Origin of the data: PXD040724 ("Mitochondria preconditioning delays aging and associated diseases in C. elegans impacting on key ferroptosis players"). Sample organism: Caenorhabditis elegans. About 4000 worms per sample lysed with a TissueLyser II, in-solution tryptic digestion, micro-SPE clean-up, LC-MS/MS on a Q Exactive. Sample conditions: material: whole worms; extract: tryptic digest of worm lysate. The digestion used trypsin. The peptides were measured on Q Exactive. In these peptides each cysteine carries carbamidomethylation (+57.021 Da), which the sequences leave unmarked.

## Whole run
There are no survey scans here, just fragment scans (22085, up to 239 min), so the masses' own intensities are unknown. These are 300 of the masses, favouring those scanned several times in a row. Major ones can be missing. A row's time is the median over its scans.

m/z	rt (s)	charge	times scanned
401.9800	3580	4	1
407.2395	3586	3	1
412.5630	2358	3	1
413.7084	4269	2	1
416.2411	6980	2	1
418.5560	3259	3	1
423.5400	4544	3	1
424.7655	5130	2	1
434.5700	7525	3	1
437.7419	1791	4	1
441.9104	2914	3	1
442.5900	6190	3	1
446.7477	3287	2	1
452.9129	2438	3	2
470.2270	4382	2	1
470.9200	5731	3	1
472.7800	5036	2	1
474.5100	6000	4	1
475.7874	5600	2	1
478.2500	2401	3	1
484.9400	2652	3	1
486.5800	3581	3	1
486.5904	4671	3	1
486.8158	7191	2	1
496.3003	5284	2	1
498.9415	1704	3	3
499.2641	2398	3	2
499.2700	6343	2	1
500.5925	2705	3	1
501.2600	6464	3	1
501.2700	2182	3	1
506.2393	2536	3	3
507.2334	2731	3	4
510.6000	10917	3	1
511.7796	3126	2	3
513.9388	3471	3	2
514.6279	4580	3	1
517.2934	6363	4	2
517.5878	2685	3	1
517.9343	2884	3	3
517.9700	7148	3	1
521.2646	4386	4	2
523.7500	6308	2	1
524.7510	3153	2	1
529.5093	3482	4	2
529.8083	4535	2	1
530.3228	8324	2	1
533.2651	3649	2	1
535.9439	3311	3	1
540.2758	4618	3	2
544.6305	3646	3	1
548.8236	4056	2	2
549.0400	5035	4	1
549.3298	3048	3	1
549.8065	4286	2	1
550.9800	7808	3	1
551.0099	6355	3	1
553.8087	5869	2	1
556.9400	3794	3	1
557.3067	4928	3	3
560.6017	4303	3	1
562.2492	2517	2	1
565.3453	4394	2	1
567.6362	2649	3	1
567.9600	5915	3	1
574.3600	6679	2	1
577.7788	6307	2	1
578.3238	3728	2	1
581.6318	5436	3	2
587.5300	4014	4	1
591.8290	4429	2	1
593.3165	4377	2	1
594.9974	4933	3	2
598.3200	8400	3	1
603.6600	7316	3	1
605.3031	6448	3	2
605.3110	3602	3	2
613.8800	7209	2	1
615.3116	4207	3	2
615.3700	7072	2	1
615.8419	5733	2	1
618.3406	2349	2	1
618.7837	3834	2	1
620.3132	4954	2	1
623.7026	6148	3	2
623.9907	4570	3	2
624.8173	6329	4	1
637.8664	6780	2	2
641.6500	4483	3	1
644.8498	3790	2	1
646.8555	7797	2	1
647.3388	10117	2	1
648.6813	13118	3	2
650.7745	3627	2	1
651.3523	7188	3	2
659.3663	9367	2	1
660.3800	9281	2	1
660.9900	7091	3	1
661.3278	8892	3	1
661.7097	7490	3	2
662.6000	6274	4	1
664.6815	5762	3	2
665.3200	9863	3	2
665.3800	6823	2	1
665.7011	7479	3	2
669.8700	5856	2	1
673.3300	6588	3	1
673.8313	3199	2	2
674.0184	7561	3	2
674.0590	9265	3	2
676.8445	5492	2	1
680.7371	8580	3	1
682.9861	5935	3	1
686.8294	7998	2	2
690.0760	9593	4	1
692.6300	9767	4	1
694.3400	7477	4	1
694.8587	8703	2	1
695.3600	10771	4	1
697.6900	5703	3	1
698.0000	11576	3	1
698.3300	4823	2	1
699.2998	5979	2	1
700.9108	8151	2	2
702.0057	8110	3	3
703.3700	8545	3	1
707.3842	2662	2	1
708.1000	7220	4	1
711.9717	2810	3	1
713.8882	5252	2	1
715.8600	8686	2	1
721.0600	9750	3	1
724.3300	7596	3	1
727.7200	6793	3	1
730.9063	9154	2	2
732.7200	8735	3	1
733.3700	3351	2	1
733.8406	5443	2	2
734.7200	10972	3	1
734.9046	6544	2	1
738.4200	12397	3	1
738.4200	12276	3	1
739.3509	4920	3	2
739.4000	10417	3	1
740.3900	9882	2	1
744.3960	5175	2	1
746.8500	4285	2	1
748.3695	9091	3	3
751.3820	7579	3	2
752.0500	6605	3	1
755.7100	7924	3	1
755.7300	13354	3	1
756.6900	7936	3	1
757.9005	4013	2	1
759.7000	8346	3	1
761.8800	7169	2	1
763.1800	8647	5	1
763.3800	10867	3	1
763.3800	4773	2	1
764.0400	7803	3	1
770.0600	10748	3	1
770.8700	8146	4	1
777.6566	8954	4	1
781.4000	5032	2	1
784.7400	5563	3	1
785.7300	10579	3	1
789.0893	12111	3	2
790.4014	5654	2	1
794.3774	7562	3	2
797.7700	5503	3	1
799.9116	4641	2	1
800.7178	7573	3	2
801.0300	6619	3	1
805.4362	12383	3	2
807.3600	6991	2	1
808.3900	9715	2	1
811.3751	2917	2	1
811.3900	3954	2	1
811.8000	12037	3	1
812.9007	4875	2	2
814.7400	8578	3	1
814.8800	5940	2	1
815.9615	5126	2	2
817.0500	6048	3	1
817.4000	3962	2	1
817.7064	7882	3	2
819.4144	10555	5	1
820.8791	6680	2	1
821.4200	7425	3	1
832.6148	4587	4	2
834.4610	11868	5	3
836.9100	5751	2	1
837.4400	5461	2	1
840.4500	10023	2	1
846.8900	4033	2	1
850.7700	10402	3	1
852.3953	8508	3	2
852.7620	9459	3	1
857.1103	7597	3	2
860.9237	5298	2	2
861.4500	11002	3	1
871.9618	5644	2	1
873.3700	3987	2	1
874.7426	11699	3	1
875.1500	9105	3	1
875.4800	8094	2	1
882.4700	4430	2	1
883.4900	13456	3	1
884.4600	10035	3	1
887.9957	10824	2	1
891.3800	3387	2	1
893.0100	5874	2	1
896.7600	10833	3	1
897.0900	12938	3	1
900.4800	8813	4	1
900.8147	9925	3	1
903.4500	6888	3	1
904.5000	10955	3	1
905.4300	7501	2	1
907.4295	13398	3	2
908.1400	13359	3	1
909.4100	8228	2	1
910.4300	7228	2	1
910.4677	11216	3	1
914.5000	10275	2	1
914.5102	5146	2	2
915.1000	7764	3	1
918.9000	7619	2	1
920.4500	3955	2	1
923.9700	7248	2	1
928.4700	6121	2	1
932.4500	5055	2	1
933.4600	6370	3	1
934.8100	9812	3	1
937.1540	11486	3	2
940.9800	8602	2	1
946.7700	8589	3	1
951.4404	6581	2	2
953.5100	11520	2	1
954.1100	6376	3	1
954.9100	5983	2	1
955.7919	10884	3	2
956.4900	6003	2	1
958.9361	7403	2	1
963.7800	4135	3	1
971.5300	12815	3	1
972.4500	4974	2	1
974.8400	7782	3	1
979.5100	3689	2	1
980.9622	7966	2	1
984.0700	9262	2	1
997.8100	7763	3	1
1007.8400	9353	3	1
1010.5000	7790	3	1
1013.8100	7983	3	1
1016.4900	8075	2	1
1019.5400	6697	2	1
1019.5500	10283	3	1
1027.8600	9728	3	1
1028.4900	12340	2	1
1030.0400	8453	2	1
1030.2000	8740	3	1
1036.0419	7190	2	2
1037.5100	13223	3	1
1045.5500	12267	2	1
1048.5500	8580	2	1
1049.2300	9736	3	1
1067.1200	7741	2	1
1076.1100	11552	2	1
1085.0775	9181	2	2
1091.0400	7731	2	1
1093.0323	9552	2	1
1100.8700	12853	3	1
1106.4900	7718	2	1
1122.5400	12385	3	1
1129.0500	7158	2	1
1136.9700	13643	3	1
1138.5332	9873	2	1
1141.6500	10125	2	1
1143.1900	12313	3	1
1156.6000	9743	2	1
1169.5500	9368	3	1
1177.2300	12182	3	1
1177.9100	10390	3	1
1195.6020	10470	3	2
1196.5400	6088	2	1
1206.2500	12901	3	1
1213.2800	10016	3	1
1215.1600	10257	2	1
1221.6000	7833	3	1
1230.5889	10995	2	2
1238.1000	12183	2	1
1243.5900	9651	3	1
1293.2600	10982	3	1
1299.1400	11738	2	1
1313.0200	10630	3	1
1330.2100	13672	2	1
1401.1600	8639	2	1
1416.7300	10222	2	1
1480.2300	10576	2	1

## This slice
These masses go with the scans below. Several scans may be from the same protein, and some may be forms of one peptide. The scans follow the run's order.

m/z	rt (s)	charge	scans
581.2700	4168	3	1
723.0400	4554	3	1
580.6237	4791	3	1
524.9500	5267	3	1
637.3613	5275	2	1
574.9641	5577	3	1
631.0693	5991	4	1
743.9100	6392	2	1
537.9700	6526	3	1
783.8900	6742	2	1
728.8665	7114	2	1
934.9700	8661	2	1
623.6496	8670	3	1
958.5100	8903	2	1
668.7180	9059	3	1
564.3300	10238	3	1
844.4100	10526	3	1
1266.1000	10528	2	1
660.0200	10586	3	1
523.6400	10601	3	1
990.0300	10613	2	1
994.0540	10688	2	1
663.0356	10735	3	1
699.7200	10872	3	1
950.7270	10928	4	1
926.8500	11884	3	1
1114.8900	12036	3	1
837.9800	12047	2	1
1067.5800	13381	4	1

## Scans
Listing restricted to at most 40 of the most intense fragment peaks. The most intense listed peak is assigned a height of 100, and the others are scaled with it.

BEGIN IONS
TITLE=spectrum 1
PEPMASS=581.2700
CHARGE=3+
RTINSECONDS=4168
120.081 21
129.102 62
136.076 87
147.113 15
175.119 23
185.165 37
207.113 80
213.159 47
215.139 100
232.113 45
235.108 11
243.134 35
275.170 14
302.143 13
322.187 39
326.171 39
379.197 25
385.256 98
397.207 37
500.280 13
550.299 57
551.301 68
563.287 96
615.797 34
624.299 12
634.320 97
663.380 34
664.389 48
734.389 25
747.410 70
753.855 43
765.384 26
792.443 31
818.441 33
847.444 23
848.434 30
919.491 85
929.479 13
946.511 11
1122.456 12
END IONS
Peptide candidates:
1. AYCVQNDFKDDPIR isolated at M+1 (prob. 80%)
Source protein: UBA domain-containing protein (CELE_F49C12.9, P90879), if the peptide is right
Fragment matches:
y1	175.119
y3	385.256
y4	500.280
y10^2	624.299
y12^2	753.855
b2	235.108
a2	207.113
int(DPI)	326.171
F immonium	120.081
Y immonium	136.076

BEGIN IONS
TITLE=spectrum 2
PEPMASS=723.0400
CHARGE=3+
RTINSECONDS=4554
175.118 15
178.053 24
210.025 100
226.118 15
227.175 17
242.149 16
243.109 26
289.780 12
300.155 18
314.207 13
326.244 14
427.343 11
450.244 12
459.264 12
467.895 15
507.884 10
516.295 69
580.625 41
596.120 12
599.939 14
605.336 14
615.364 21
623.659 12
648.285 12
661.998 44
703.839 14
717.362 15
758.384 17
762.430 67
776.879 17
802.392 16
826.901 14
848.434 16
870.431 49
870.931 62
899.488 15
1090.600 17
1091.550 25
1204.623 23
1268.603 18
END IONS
Peptide candidates:
1. IADKHSSASLEEHFVPMLR (prob. 90%)
Source protein: Probable serine/threonine-protein phosphatase PP2A regulatory subunit (paa-1, Q09543)
Fragment matches:
y1	175.118
y4	516.295
y5	615.364
y6	762.430
y7	899.488
y7^2	450.244
y13^2	758.384
y15^2	870.431
b3	300.155
b12	1268.603
b14^2	776.879
p-17^3	717.362
y15^2 M+1	870.931

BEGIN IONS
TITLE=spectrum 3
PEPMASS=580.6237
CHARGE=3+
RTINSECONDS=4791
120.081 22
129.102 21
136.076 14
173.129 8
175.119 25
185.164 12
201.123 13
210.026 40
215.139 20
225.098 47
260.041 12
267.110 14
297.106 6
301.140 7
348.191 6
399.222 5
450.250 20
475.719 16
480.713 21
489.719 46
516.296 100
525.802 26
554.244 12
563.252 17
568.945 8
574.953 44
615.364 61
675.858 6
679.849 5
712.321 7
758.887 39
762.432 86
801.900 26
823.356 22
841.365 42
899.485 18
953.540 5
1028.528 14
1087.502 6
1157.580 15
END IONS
Relative to scan 2, the neutral mass is about 427.25 Da lighter. Recurring here: that scan's y1, y4, y5, y6, y7 and y7^2. Shifted by that mass, divided by the ion's charge: scan 2's b12 to 841.365 (b8 here), b14^2 to 563.252 (b10^2 here).
Peptide candidates:
1. HSSASLEEHFVPMLR (prob. 99%)
Source protein: Probable serine/threonine-protein phosphatase PP2A regulatory subunit (paa-1, Q09543)
Fragment matches:
y1	175.119
y4	516.296
y5	615.364
y6	762.432
y7	899.485
y7^2	450.250
y8	1028.528
y9	1157.580
y14^2	801.900
b2	225.098
b7	712.321
b8	841.365
b9^2	489.719
b10^2	563.252
b8-18	823.356
b9-18^2	480.713
b10-18^2	554.244
p-17^3	574.953
int(SL-28)	173.129
int(SL)	201.123
int(EH)	267.110
F immonium	120.081

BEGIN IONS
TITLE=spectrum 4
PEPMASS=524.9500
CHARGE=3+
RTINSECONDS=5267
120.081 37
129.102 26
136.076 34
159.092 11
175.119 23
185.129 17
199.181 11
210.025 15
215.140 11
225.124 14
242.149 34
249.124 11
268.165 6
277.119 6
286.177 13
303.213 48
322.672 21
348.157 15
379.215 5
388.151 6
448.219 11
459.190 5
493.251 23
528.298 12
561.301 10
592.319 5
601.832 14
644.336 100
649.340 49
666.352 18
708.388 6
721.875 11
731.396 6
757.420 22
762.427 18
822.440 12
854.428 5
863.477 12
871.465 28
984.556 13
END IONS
Peptide candidates:
1. LQEFALNLPEDKR (prob. 99%)
Source protein: Probable serine/threonine-protein phosphatase PP2A regulatory subunit (paa-1, Q09543)
Fragment matches:
y1	175.119
y2	303.213
y5	644.336
y5^2	322.672
y6	757.420
y6^2	379.215
y7	871.465
y8	984.556
y9^2	528.298
y10^2	601.832
y11^2	666.352
b2	242.149
y7-17	854.428
y12-17^2	721.875
b2-17	225.124
int(EF-28)	249.124
int(EF)	277.119
int(EFA)	348.157
F immonium	120.081
Likely also present: LATLGVGGFGR (2+, m/z 524.30): b2 185.129, b3 286.177, y5 493.251, y6 592.319, y7 649.340, y8 762.427, y9 863.477

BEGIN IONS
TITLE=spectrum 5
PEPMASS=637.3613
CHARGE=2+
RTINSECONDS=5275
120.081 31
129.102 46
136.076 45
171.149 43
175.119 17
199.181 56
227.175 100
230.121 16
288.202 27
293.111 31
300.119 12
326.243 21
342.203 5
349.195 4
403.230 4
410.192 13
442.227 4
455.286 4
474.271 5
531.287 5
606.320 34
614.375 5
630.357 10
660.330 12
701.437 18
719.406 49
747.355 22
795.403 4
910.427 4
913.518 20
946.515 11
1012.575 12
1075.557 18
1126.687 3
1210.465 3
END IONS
Peptide candidates:
1. VVENILSTVGSR (prob. 99%)
Source protein: UBA domain-containing protein (CELE_F49C12.9, P90879)
Fragment matches:
y1	175.119
y6	606.320
y7	719.406
y9	946.515
y10	1075.557
b4	442.227
b10	1012.575
a2	171.149

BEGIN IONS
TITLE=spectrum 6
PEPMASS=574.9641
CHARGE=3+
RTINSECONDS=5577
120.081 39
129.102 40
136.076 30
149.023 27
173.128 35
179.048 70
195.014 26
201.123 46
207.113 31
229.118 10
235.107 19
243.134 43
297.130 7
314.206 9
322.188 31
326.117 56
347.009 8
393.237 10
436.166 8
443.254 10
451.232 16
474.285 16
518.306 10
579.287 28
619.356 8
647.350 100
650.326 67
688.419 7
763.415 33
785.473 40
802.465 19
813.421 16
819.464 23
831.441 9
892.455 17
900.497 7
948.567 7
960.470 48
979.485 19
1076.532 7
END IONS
Peptide candidates:
1. RVVYEPSELAQEFR (prob. 99%)
Source protein: NADH dehydrogenase [ubiquinone] iron-sulfur protein 3, mitochondrial (nuo-2, Q86NC2)
Fragment matches:
y2	322.188
y3	451.232
y4	579.287
y5	650.326
y6	763.415
y7	892.455
y8	979.485
y9	1076.532
b4	518.306
b5	647.350
b7	831.441
b8	960.470
b2-17^2	120.081
b7-18	813.421
a5	619.356
int(EL)	243.134
Y immonium	136.076

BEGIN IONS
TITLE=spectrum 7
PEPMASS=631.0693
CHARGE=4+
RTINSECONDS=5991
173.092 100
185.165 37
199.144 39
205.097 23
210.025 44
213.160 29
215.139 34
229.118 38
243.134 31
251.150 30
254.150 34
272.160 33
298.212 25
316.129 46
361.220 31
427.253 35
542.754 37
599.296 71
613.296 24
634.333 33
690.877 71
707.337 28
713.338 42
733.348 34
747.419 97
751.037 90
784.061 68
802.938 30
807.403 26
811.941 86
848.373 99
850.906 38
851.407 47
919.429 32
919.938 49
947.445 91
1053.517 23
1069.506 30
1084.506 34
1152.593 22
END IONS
Peptide candidates:
1. TAVIEGLHSSLTDLHVDEQDSVR (prob. 99%)
Source protein: Probable serine/threonine-protein phosphatase PP2A regulatory subunit (paa-1, Q09543)
Fragment matches:
y3	361.220
y6	733.348
y7	848.373
y8	947.445
y9	1084.506
y9^2	542.754
y10^2	599.296
y12^2	707.337
y14^2	807.403
y15^2	850.906
y16^2	919.429
y16^3	613.296
b2	173.092
b3	272.160
b3-18	254.150
y15^2 M+1	851.407
y16^2 M+1	919.938

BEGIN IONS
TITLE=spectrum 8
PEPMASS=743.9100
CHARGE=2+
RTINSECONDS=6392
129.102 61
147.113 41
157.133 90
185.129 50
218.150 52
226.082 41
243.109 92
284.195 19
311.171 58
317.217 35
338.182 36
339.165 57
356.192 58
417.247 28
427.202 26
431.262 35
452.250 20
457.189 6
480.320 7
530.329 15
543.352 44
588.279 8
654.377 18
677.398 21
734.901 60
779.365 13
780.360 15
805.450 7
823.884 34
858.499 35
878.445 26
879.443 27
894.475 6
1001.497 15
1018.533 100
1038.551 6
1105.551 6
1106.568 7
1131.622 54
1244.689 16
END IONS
Peptide candidates:
1. QNIICNSLLNVAK (prob. 99%)
Source protein: Probable serine/threonine-protein phosphatase PP2A regulatory subunit (paa-1, Q09543)
Fragment matches:
y1	147.113
y2	218.150
y3	317.217
y4	431.262
y8	858.499
y9	1018.533
y10	1131.622
y11	1244.689
b2	243.109
b3	356.192
y1-18	129.102
y9-17	1001.497
b2-17	226.082
b3-18	338.182
b3-17	339.165
b4-17	452.250
b9-18	1038.551
p-18^2	734.901

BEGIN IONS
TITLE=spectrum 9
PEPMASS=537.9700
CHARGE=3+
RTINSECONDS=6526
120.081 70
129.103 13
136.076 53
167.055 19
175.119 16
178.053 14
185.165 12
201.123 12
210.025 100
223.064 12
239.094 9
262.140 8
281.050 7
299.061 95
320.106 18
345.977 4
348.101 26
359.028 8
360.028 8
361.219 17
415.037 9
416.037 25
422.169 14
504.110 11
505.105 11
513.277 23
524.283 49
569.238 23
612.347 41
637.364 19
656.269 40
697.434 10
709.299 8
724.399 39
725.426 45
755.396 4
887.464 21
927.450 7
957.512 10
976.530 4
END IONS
Peptide candidates:
1. NRLEVIYSLYSVR (prob. 99%)
Source protein: NADH dehydrogenase [ubiquinone] iron-sulfur protein 3, mitochondrial (nuo-2, Q86NC2)
Fragment matches:
y1	175.119
y3	361.219
y4	524.283
y5	637.364
y6	724.399
y7	887.464
b4	513.277
b5	612.347
b6	725.426
b8-18	957.512
a6	697.434
Y immonium	136.076

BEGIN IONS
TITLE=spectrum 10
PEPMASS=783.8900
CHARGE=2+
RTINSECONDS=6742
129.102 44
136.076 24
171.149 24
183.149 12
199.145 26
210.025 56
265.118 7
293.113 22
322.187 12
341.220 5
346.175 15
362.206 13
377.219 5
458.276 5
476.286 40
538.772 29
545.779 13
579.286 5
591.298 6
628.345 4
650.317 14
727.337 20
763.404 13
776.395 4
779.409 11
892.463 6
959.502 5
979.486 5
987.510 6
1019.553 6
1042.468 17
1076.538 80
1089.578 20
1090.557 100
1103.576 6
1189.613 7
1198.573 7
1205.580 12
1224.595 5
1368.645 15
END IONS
Compared with scan 6, this peptide measures about 156.11 Da lighter. Shared peaks include that scan's y2, y4, y5, y6, y7, y8 and y9. Shifted by that mass: scan 6's b4 to 362.206 (b3 here).
Peptide candidates:
1. VVYEPSELAQEFR (prob. 99%)
Source protein: NADH dehydrogenase [ubiquinone] iron-sulfur protein 3, mitochondrial (nuo-2, Q86NC2)
Fragment matches:
y2	322.187
y4	579.286
y5	650.317
y6	763.404
y7	892.463
y8	979.486
y9	1076.538
y9^2	538.772
y10	1205.580
y11	1368.645
b2	199.145
b3	362.206
a2	171.149
Y immonium	136.076

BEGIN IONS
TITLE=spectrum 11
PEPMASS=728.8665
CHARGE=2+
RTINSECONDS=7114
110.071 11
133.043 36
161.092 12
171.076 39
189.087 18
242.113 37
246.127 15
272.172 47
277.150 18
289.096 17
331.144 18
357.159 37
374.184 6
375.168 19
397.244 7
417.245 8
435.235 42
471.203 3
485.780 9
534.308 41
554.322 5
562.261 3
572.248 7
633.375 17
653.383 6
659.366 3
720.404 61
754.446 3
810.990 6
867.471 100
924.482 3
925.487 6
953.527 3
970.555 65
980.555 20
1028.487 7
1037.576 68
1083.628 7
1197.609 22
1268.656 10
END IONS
Peptide candidates:
1. TSACGLFSVVYPR (prob. 99%)
Source protein: Probable serine/threonine-protein phosphatase PP2A regulatory subunit (paa-1, Q09543)
Fragment matches:
y2	272.172
y3	435.235
y4	534.308
y5	633.375
y6	720.404
y7	867.471
y8	980.555
y9	1037.576
y10	1197.609
y11	1268.656
b2	189.087
b2-18	171.076
b3-18	242.113
b6-18	572.248
a2	161.092
int(ACG)	289.096
int(CGL)	331.144
C(cam) immonium	133.043

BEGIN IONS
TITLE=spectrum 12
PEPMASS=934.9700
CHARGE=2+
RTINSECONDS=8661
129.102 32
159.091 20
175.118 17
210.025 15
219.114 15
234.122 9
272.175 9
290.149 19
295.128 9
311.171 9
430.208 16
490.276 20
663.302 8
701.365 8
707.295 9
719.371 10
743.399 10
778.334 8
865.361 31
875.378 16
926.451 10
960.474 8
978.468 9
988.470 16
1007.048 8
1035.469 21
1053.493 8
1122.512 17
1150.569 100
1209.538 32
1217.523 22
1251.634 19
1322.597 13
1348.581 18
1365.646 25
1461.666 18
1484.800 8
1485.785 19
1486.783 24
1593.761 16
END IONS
Peptide candidates:
1. KFDLNTPWETFPAFR (prob. 90%)
Source protein: NADH dehydrogenase [ubiquinone] iron-sulfur protein 3, mitochondrial (nuo-2, Q86NC2)
Fragment matches:
y1	175.118
y4	490.276
y9	1150.569
y10	1251.634
y11	1365.646
y13	1593.761
b6	719.371
b6-18	701.365
p-17^2	926.451
W immonium	159.091

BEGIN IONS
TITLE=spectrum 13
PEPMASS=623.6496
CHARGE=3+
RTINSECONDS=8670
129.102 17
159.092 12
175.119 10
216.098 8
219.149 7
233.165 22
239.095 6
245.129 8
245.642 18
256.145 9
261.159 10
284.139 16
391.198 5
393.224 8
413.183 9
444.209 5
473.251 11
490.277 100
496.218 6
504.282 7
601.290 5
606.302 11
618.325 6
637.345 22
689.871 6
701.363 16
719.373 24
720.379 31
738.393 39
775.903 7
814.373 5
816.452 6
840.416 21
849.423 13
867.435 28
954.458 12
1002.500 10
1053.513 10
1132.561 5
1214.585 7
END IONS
The same neutral mass as scan 12, in a different charge state and at about the same time. Recurring here: that scan's b6, y1 and y4.
Peptide candidates:
1. KFDLNTPWETFPAFR (prob. 99%)
Source protein: NADH dehydrogenase [ubiquinone] iron-sulfur protein 3, mitochondrial (nuo-2, Q86NC2)
Fragment matches:
y1	175.119
y3	393.224
y4	490.277
y4^2	245.642
y5	637.345
y6	738.393
y7	867.435
y8	1053.513
b3	391.198
b4	504.282
b5	618.325
b6	719.373
b8	1002.500
y4-17	473.251
y6-18	720.379
y7-18	849.423
y9-18	1132.561
b6-18	701.363
b10-18	1214.585
int(NT)	216.098
int(FP)	245.129
int(PW-28)	256.145
int(PW)	284.139
int(PWE)	413.183
int(DLNT)	444.209
W immonium	159.092

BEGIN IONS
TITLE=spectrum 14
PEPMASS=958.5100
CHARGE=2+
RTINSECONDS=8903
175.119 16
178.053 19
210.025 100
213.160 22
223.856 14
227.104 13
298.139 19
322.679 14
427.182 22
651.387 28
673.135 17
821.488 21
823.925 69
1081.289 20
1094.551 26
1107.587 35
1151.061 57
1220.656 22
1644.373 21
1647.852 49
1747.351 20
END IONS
Peptide candidates:
1. GLVPEAELNGDGISYILR (prob. 90%)
Source protein: Tyrosine-protein phosphatase non-receptor type ptp-2 (ptp-2, G5EC24)
Fragment matches:
y1	175.119
y5	651.387
y7	821.488
y10	1107.587
y11	1220.656
y15^2	823.925
int(PEA)	298.139
int(PEAE)	427.182

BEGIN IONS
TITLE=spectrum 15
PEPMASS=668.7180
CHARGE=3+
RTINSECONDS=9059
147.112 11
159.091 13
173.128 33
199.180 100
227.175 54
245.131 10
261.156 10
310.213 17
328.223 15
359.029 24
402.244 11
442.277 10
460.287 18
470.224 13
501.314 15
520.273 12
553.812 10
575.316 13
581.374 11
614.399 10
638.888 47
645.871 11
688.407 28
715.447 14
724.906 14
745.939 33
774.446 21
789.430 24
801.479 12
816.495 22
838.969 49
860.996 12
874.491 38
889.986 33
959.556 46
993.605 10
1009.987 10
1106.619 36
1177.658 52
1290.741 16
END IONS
Peptide candidates:
1. LLTVESAIAFGTLLDKANK (prob. 99%)
Source protein: Probable serine/threonine-protein phosphatase PP2A regulatory subunit (paa-1, Q09543)
Fragment matches:
y1	147.112
y2	261.156
y4	460.287
y5	575.316
y6	688.407
y7	801.479
y9	959.556
y10	1106.619
y10^2	553.812
y11	1177.658
y12	1290.741
y12^2	645.871
y14^2	724.906
y15^2	789.430
y16^2	838.969
b2	227.175
b3	328.223
y4-18	442.277
b3-18	310.213
a2	199.180

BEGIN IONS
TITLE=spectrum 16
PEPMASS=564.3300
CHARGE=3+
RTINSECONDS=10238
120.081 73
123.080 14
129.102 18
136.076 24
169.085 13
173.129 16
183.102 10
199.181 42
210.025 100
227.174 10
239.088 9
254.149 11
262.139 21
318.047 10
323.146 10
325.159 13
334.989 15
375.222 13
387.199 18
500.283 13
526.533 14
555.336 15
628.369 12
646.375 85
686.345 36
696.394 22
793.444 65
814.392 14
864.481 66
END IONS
Against scan 15, this peptide measures about 313.16 Da lighter. Shared peaks include scan 15's b2. Shifted by that mass: that scan's y10 to 793.444 (y7 here), y11 to 864.481 (y8 here).
Peptide candidates:
1. LLTVESAIAFGTLLDK (prob. 90%)
Source protein: Probable serine/threonine-protein phosphatase PP2A regulatory subunit (paa-1, Q09543)
Fragment matches:
y2	262.139
y3	375.222
y6	646.375
y7	793.444
y8	864.481
b2	227.174
y1-18	129.102
y6-18	628.369
b7-18	696.394
a2	199.181
F immonium	120.081

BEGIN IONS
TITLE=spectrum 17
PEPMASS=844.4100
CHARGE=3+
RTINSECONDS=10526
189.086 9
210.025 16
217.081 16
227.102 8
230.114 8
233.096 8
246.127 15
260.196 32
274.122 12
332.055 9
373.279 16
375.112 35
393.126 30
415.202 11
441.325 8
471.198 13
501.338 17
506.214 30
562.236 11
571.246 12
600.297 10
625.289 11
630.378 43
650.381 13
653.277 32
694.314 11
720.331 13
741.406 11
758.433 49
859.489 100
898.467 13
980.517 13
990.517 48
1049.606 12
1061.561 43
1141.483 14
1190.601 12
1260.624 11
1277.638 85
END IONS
Peptide candidates:
1. MTCLFCLNTLSEAMTQEQILK (prob. 99%)
Source protein: Probable serine/threonine-protein phosphatase PP2A regulatory subunit (paa-1, Q09543)
Fragment matches:
y2	260.196
y3	373.279
y4	501.338
y5	630.378
y6	758.433
y7	859.489
y8	990.517
y9	1061.561
y10	1190.601
y11	1277.638
b2	233.096
b3	393.126
b4	506.214
b5	653.277
b9	1141.483
y6-17	741.406
y11-17	1260.624
b3-18	375.112
int(SE-28)	189.086
int(SE)	217.081
int(TQ)	230.114
int(CL-28)	246.127
int(CL)	274.122

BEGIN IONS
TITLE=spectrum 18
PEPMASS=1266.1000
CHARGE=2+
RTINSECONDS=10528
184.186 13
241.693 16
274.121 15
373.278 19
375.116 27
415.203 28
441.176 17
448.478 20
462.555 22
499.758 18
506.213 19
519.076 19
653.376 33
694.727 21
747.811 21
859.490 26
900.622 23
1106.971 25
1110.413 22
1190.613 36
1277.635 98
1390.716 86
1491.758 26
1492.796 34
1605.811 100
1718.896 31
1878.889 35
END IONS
The same neutral mass as scan 17, in a different charge state and at about the same time. Recurring here: that scan's b4, y3, y7, y10 and y11.
Peptide candidates:
1. MTCLFCLNTLSEAMTQEQILK (prob. 90%)
Source protein: Probable serine/threonine-protein phosphatase PP2A regulatory subunit (paa-1, Q09543)
Fragment matches:
y3	373.278
y7	859.490
y10	1190.613
y11	1277.635
y12	1390.716
y13	1491.758
y14	1605.811
y15	1718.896
b4	506.213
b3-18	375.116
int(CL)	274.121

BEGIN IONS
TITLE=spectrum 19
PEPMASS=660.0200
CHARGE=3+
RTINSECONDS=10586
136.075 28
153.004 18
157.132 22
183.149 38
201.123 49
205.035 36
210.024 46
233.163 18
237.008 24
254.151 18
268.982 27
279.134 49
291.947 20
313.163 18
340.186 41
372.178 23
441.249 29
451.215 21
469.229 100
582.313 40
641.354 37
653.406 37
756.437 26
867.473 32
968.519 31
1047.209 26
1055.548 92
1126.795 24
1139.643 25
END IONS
Peptide candidates:
1. EVPIEEIISTGQIQFFK (prob. 90%)
Source protein: UBA domain-containing protein (CELE_F49C12.9, P90879)
Fragment matches:
y3	441.249
y7	867.473
y8	968.519
y9	1055.548
y11^2	641.354
a2	201.123
int(PIE)	340.186
int(IEE)	372.178
int(PIEE)	469.229
int(PIEEI)	582.313

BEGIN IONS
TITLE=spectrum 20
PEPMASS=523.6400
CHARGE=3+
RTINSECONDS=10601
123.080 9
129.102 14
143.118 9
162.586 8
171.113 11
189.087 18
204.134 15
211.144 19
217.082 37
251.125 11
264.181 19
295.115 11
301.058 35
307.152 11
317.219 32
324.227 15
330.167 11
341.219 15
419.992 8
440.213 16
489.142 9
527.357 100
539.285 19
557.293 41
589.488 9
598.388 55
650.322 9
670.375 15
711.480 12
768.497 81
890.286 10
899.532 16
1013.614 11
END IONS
Peptide candidates:
1. SELAGVIMGLAPLIGK (prob. 99%)
Source protein: Probable serine/threonine-protein phosphatase PP2A regulatory subunit (paa-1, Q09543)
Fragment matches:
y2	204.134
y3	317.219
y5	527.357
y5^2	264.181
y6	598.388
y7	711.480
y8	768.497
y9	899.532
b2	217.082
b3	330.167
b6	557.293
b7	670.375
y1-18	129.102
b5-18	440.213
b6-18	539.285
a2	189.087
int(GL-28)	143.118
int(GL)	171.113
int(PL)	211.144
int(PLI)	324.227
int(LAGV)	341.219

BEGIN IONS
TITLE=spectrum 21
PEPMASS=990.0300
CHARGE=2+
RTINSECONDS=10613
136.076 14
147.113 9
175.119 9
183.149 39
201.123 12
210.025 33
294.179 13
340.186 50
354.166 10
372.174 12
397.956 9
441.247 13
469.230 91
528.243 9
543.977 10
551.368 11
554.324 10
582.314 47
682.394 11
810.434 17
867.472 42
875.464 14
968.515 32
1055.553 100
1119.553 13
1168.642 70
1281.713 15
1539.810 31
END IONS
Peptide candidates:
1. EVPIEEIISTGQIQFFK isolated at M+1 (prob. 99%)
Source protein: UBA domain-containing protein (CELE_F49C12.9, P90879)
Fragment matches:
y1	147.113
y2	294.179
y3	441.247
y5	682.394
y7	867.472
y8	968.515
y9	1055.553
y10	1168.642
y11	1281.713
y13	1539.810
y15^2	875.464
b7	810.434
a2	201.123
int(PIE)	340.186
int(IEE-18)	354.166
int(IEE)	372.174
int(PIEE)	469.230
int(PIEEI)	582.314

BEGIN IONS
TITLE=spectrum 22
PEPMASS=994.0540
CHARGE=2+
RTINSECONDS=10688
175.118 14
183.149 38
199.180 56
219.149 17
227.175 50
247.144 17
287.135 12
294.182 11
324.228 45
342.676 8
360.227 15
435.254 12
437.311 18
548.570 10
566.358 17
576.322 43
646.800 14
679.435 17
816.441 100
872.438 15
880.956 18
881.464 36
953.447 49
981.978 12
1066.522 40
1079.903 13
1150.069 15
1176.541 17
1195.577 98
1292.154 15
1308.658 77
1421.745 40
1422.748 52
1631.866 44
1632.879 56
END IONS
Peptide candidates:
1. LIEPILIELFDDKSWR (prob. 99%)
Source protein: Probable serine/threonine-protein phosphatase PP2A regulatory subunit (paa-1, Q09543)
Fragment matches:
y1	175.118
y4	576.322
y7	953.447
y8	1066.522
y9	1195.577
y10	1308.658
y11	1421.745
y13	1631.866
y13^2	816.441
y14^2	880.956
b2	227.175
b5	566.358
b6	679.435
y14-17^2	872.438
b4-18	435.254
a2	199.180
int(PIL)	324.228
int(PILI)	437.311
y14^2 M+1	881.464
y11 M+1	1422.748
y13 M+1	1632.879

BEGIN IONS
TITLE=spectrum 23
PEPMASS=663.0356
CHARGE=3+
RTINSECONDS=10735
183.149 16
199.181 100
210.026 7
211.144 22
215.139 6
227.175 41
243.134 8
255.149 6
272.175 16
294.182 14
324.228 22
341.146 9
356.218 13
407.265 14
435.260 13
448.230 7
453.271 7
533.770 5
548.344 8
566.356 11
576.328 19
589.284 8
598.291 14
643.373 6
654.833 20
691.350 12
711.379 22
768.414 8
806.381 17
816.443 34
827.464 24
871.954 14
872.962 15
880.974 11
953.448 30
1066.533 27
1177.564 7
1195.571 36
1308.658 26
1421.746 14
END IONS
Same neutral mass as scan 22, at another charge. Shared peaks include that scan's b5, y4, y7, y8, y9, y10, y11 and y13^2.
Peptide candidates:
1. LIEPILIELFDDKSWR (prob. 99%)
Source protein: Probable serine/threonine-protein phosphatase PP2A regulatory subunit (paa-1, Q09543)
Fragment matches:
y3	448.230
y4	576.328
y5	691.350
y6	806.381
y7	953.448
y8	1066.533
y8^2	533.770
y9	1195.571
y9^2	598.291
y10	1308.658
y10^2	654.833
y11	1421.746
y11^2	711.379
y13^2	816.443
b2	227.175
b3	356.218
b4	453.271
b5	566.356
y9-18	1177.564
y9-18^2	589.284
y14-18^2	871.954
b4-18	435.260
b5-18	548.344
a2	199.181
int(PI-28)	183.149
int(PI)	211.144
int(IE-28)	215.139
int(IE)	243.134
int(PIL)	324.228

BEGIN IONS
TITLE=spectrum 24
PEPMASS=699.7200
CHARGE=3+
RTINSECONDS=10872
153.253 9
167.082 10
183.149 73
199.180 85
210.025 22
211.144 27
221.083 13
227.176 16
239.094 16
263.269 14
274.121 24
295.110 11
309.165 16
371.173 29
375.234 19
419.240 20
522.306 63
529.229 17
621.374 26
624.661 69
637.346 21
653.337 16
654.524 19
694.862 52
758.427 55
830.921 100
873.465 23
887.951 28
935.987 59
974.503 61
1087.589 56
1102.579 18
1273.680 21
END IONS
Peptide candidates:
1. LLPLCLNWLTDHVFSIR (prob. 90%)
Source protein: Probable serine/threonine-protein phosphatase PP2A regulatory subunit (paa-1, Q09543)
Fragment matches:
y3	375.234
y4	522.306
y5	621.374
y6	758.427
y7	873.465
y8	974.503
y9	1087.589
y10	1273.680
y10^2	637.346
y13^2	830.921
y15^2	935.987
b2	227.176
a2	199.180
int(LP-28)	183.149
int(LP)	211.144
int(LC)	274.121
int(PLC)	371.173

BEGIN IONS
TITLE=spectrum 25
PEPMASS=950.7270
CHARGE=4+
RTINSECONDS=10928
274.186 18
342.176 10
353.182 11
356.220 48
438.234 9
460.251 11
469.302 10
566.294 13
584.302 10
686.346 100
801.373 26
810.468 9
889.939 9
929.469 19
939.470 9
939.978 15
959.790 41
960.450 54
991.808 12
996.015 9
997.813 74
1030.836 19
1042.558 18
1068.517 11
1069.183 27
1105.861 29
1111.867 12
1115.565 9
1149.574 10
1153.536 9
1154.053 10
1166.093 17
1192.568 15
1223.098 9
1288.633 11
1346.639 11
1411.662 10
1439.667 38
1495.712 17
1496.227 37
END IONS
Peptide candidates:
1. LIEIQNVLGEDMDTTHLVNMYTNLLKDPEGEVR (prob. 99%)
Source protein: Probable serine/threonine-protein phosphatase PP2A regulatory subunit (paa-1, Q09543)
Fragment matches:
y2	274.186
y4	460.251
y6	686.346
y7	801.373
y8	929.469
y9	1042.558
y15^2	889.939
y16^2	939.470
y17^2	996.015
y21^2	1223.098
y22^2	1288.633
y25^3	959.790
y26^2	1495.712
b3	356.220
b4	469.302
b7	810.468
int(QNV)	342.176
y16^2 M+1	939.978

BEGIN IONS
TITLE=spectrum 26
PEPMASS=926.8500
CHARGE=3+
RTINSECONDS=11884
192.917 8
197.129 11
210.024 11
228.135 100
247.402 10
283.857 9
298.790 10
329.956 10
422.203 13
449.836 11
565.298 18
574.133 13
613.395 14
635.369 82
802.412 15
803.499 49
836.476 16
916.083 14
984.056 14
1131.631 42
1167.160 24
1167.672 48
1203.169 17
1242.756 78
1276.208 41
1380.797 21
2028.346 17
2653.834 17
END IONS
Peptide candidates:
1. VQFAAGDELELLIHPSGVVPVLSFLK (prob. 60%)
Source protein: NADH dehydrogenase [ubiquinone] iron-sulfur protein 3, mitochondrial (nuo-2, Q86NC2), if the peptide is right
Fragment matches:
y7	803.499
y12	1242.756
y21^2	1131.631
y22^2	1167.160
y24^2	1276.208
b2	228.135
int(VP)	197.129
y22^2 M+1	1167.672

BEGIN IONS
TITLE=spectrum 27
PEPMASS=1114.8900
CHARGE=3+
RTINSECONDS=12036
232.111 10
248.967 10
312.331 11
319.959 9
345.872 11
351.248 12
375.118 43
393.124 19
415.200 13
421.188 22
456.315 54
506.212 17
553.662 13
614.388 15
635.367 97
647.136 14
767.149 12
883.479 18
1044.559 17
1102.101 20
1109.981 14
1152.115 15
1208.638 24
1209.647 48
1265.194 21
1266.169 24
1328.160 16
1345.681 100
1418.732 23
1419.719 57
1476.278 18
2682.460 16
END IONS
Peptide candidates:
1. MTCLFCLNTLSEAMTQEQILKEIMPIVK isolated at M+1 (prob. 60%)
Source protein: Probable serine/threonine-protein phosphatase PP2A regulatory subunit (paa-1, Q09543), if the peptide is right
Fragment matches:
y4	456.315
y18^2	1044.559
y21^2	1208.638
y22^2	1265.194
y24^2	1418.732
b3	393.124
b4	506.212
b3-18	375.118
int(CLF)	421.188

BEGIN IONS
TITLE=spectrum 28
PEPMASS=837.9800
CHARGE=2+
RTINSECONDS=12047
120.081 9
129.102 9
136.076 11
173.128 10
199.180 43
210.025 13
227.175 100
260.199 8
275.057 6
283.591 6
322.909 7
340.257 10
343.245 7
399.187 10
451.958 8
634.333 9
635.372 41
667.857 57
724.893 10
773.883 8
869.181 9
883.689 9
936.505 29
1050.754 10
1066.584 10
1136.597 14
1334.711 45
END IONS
Peptide candidates:
1. LLLPTAEGMIDFILK isolated at M+1 (prob. 90%)
Source protein: Protein unc-112 (unc-112, Q18685)
Fragment matches:
y2	260.199
y5	635.372
y8	936.505
y10	1136.597
y12	1334.711
y12^2	667.857
b2	227.175
b3	340.257
y1-18	129.102
a2	199.180
int(PTAE)	399.187
F immonium	120.081

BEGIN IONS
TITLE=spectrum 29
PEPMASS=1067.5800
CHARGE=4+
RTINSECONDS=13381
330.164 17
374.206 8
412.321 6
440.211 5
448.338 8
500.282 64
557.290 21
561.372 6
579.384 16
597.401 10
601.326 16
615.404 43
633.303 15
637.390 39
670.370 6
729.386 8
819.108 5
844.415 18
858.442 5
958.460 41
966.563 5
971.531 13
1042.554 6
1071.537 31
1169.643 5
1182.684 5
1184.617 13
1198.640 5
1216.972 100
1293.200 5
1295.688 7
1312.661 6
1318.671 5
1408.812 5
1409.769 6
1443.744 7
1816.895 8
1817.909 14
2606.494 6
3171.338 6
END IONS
Peptide candidates:
1. SELAGVIMGLAPLIGKEQTVSELLPIYMQLLNDQTPEVR isolated at M+1 (prob. 80%)
Source protein: Probable serine/threonine-protein phosphatase PP2A regulatory subunit (paa-1, Q09543), if the peptide is right
Fragment matches:
y4	500.282
y5	601.326
y6	729.386
y7	844.415
y8	958.460
y9	1071.537
y10	1184.617
y11	1312.661
y12	1443.744
y15	1816.895
b3	330.164
b6	557.290
b7	670.370
b9	858.442
b10	971.531
b11	1042.554
b5-18	440.211
int(PIY)	374.206
int(PIYMQ)	633.303
y15 M+1	1817.909

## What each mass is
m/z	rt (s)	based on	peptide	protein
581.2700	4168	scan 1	AYCVQNDFKDDPIR isolated at M+1 (uncertain)	UBA domain-containing protein (P90879), if the peptide is right
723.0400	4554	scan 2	IADKHSSASLEEHFVPMLR	paa-1
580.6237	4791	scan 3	HSSASLEEHFVPMLR	paa-1
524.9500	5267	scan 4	LQEFALNLPEDKR	paa-1
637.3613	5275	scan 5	VVENILSTVGSR	UBA domain-containing protein (P90879)
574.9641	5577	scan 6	RVVYEPSELAQEFR	nuo-2
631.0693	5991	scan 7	TAVIEGLHSSLTDLHVDEQDSVR	paa-1
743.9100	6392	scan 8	QNIICNSLLNVAK	paa-1
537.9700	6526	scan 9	NRLEVIYSLYSVR	nuo-2
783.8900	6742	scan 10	VVYEPSELAQEFR	nuo-2
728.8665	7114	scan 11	TSACGLFSVVYPR	paa-1
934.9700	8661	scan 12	KFDLNTPWETFPAFR	nuo-2
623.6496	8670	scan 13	KFDLNTPWETFPAFR	nuo-2
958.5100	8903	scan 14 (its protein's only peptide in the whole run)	GLVPEAELNGDGISYILR	ptp-2 (rests on one peptide)
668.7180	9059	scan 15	LLTVESAIAFGTLLDKANK	paa-1
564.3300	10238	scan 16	LLTVESAIAFGTLLDK	paa-1
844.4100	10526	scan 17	MTCLFCLNTLSEAMTQEQILK	paa-1
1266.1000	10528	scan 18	MTCLFCLNTLSEAMTQEQILK	paa-1
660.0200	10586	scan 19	EVPIEEIISTGQIQFFK	UBA domain-containing protein (P90879)
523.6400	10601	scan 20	SELAGVIMGLAPLIGK	paa-1
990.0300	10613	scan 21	EVPIEEIISTGQIQFFK isolated at M+1	UBA domain-containing protein (P90879)
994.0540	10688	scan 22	LIEPILIELFDDKSWR	paa-1
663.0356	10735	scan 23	LIEPILIELFDDKSWR	paa-1
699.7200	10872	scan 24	LLPLCLNWLTDHVFSIR	paa-1
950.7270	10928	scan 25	LIEIQNVLGEDMDTTHLVNMYTNLLKDPEGEVR	paa-1
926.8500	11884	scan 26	VQFAAGDELELLIHPSGVVPVLSFLK (uncertain)	nuo-2, if the peptide is right
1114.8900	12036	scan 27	MTCLFCLNTLSEAMTQEQILKEIMPIVK isolated at M+1 (uncertain)	paa-1, if the peptide is right
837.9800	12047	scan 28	LLLPTAEGMIDFILK isolated at M+1	unc-112
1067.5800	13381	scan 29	SELAGVIMGLAPLIGKEQTVSELLPIYMQLLNDQTPEVR isolated at M+1 (uncertain)	paa-1, if the peptide is right

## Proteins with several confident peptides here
- Scans 2, 3, 4, 7, 8, 11, 15, 16, 17, 18, 20, 22, 23, 24 and 25: 13 peptides of Probable serine/threonine-protein phosphatase PP2A regulatory subunit (paa-1, Q09543). These scans cover residues 117-135, 147-159, 201-242, 245-260, 269-301, 308-333, 345-360, 445-461 and 501-521 of its 590 residues. Scans 27 and 29 may belong here too.
- Scans 5, 19 and 21: 2 peptides of UBA domain-containing protein (CELE_F49C12.9, P90879). These scans cover residues 12-28 and 177-188 of its 305 residues. Scan 1 may belong here too.
- Scans 6, 9, 10, 12 and 13: 4 peptides of NADH dehydrogenase [ubiquinone] iron-sulfur protein 3, mitochondrial (nuo-2, Q86NC2). These scans cover residues 121-133 and 215-243 of its 268 residues. Scan 26 may belong here too.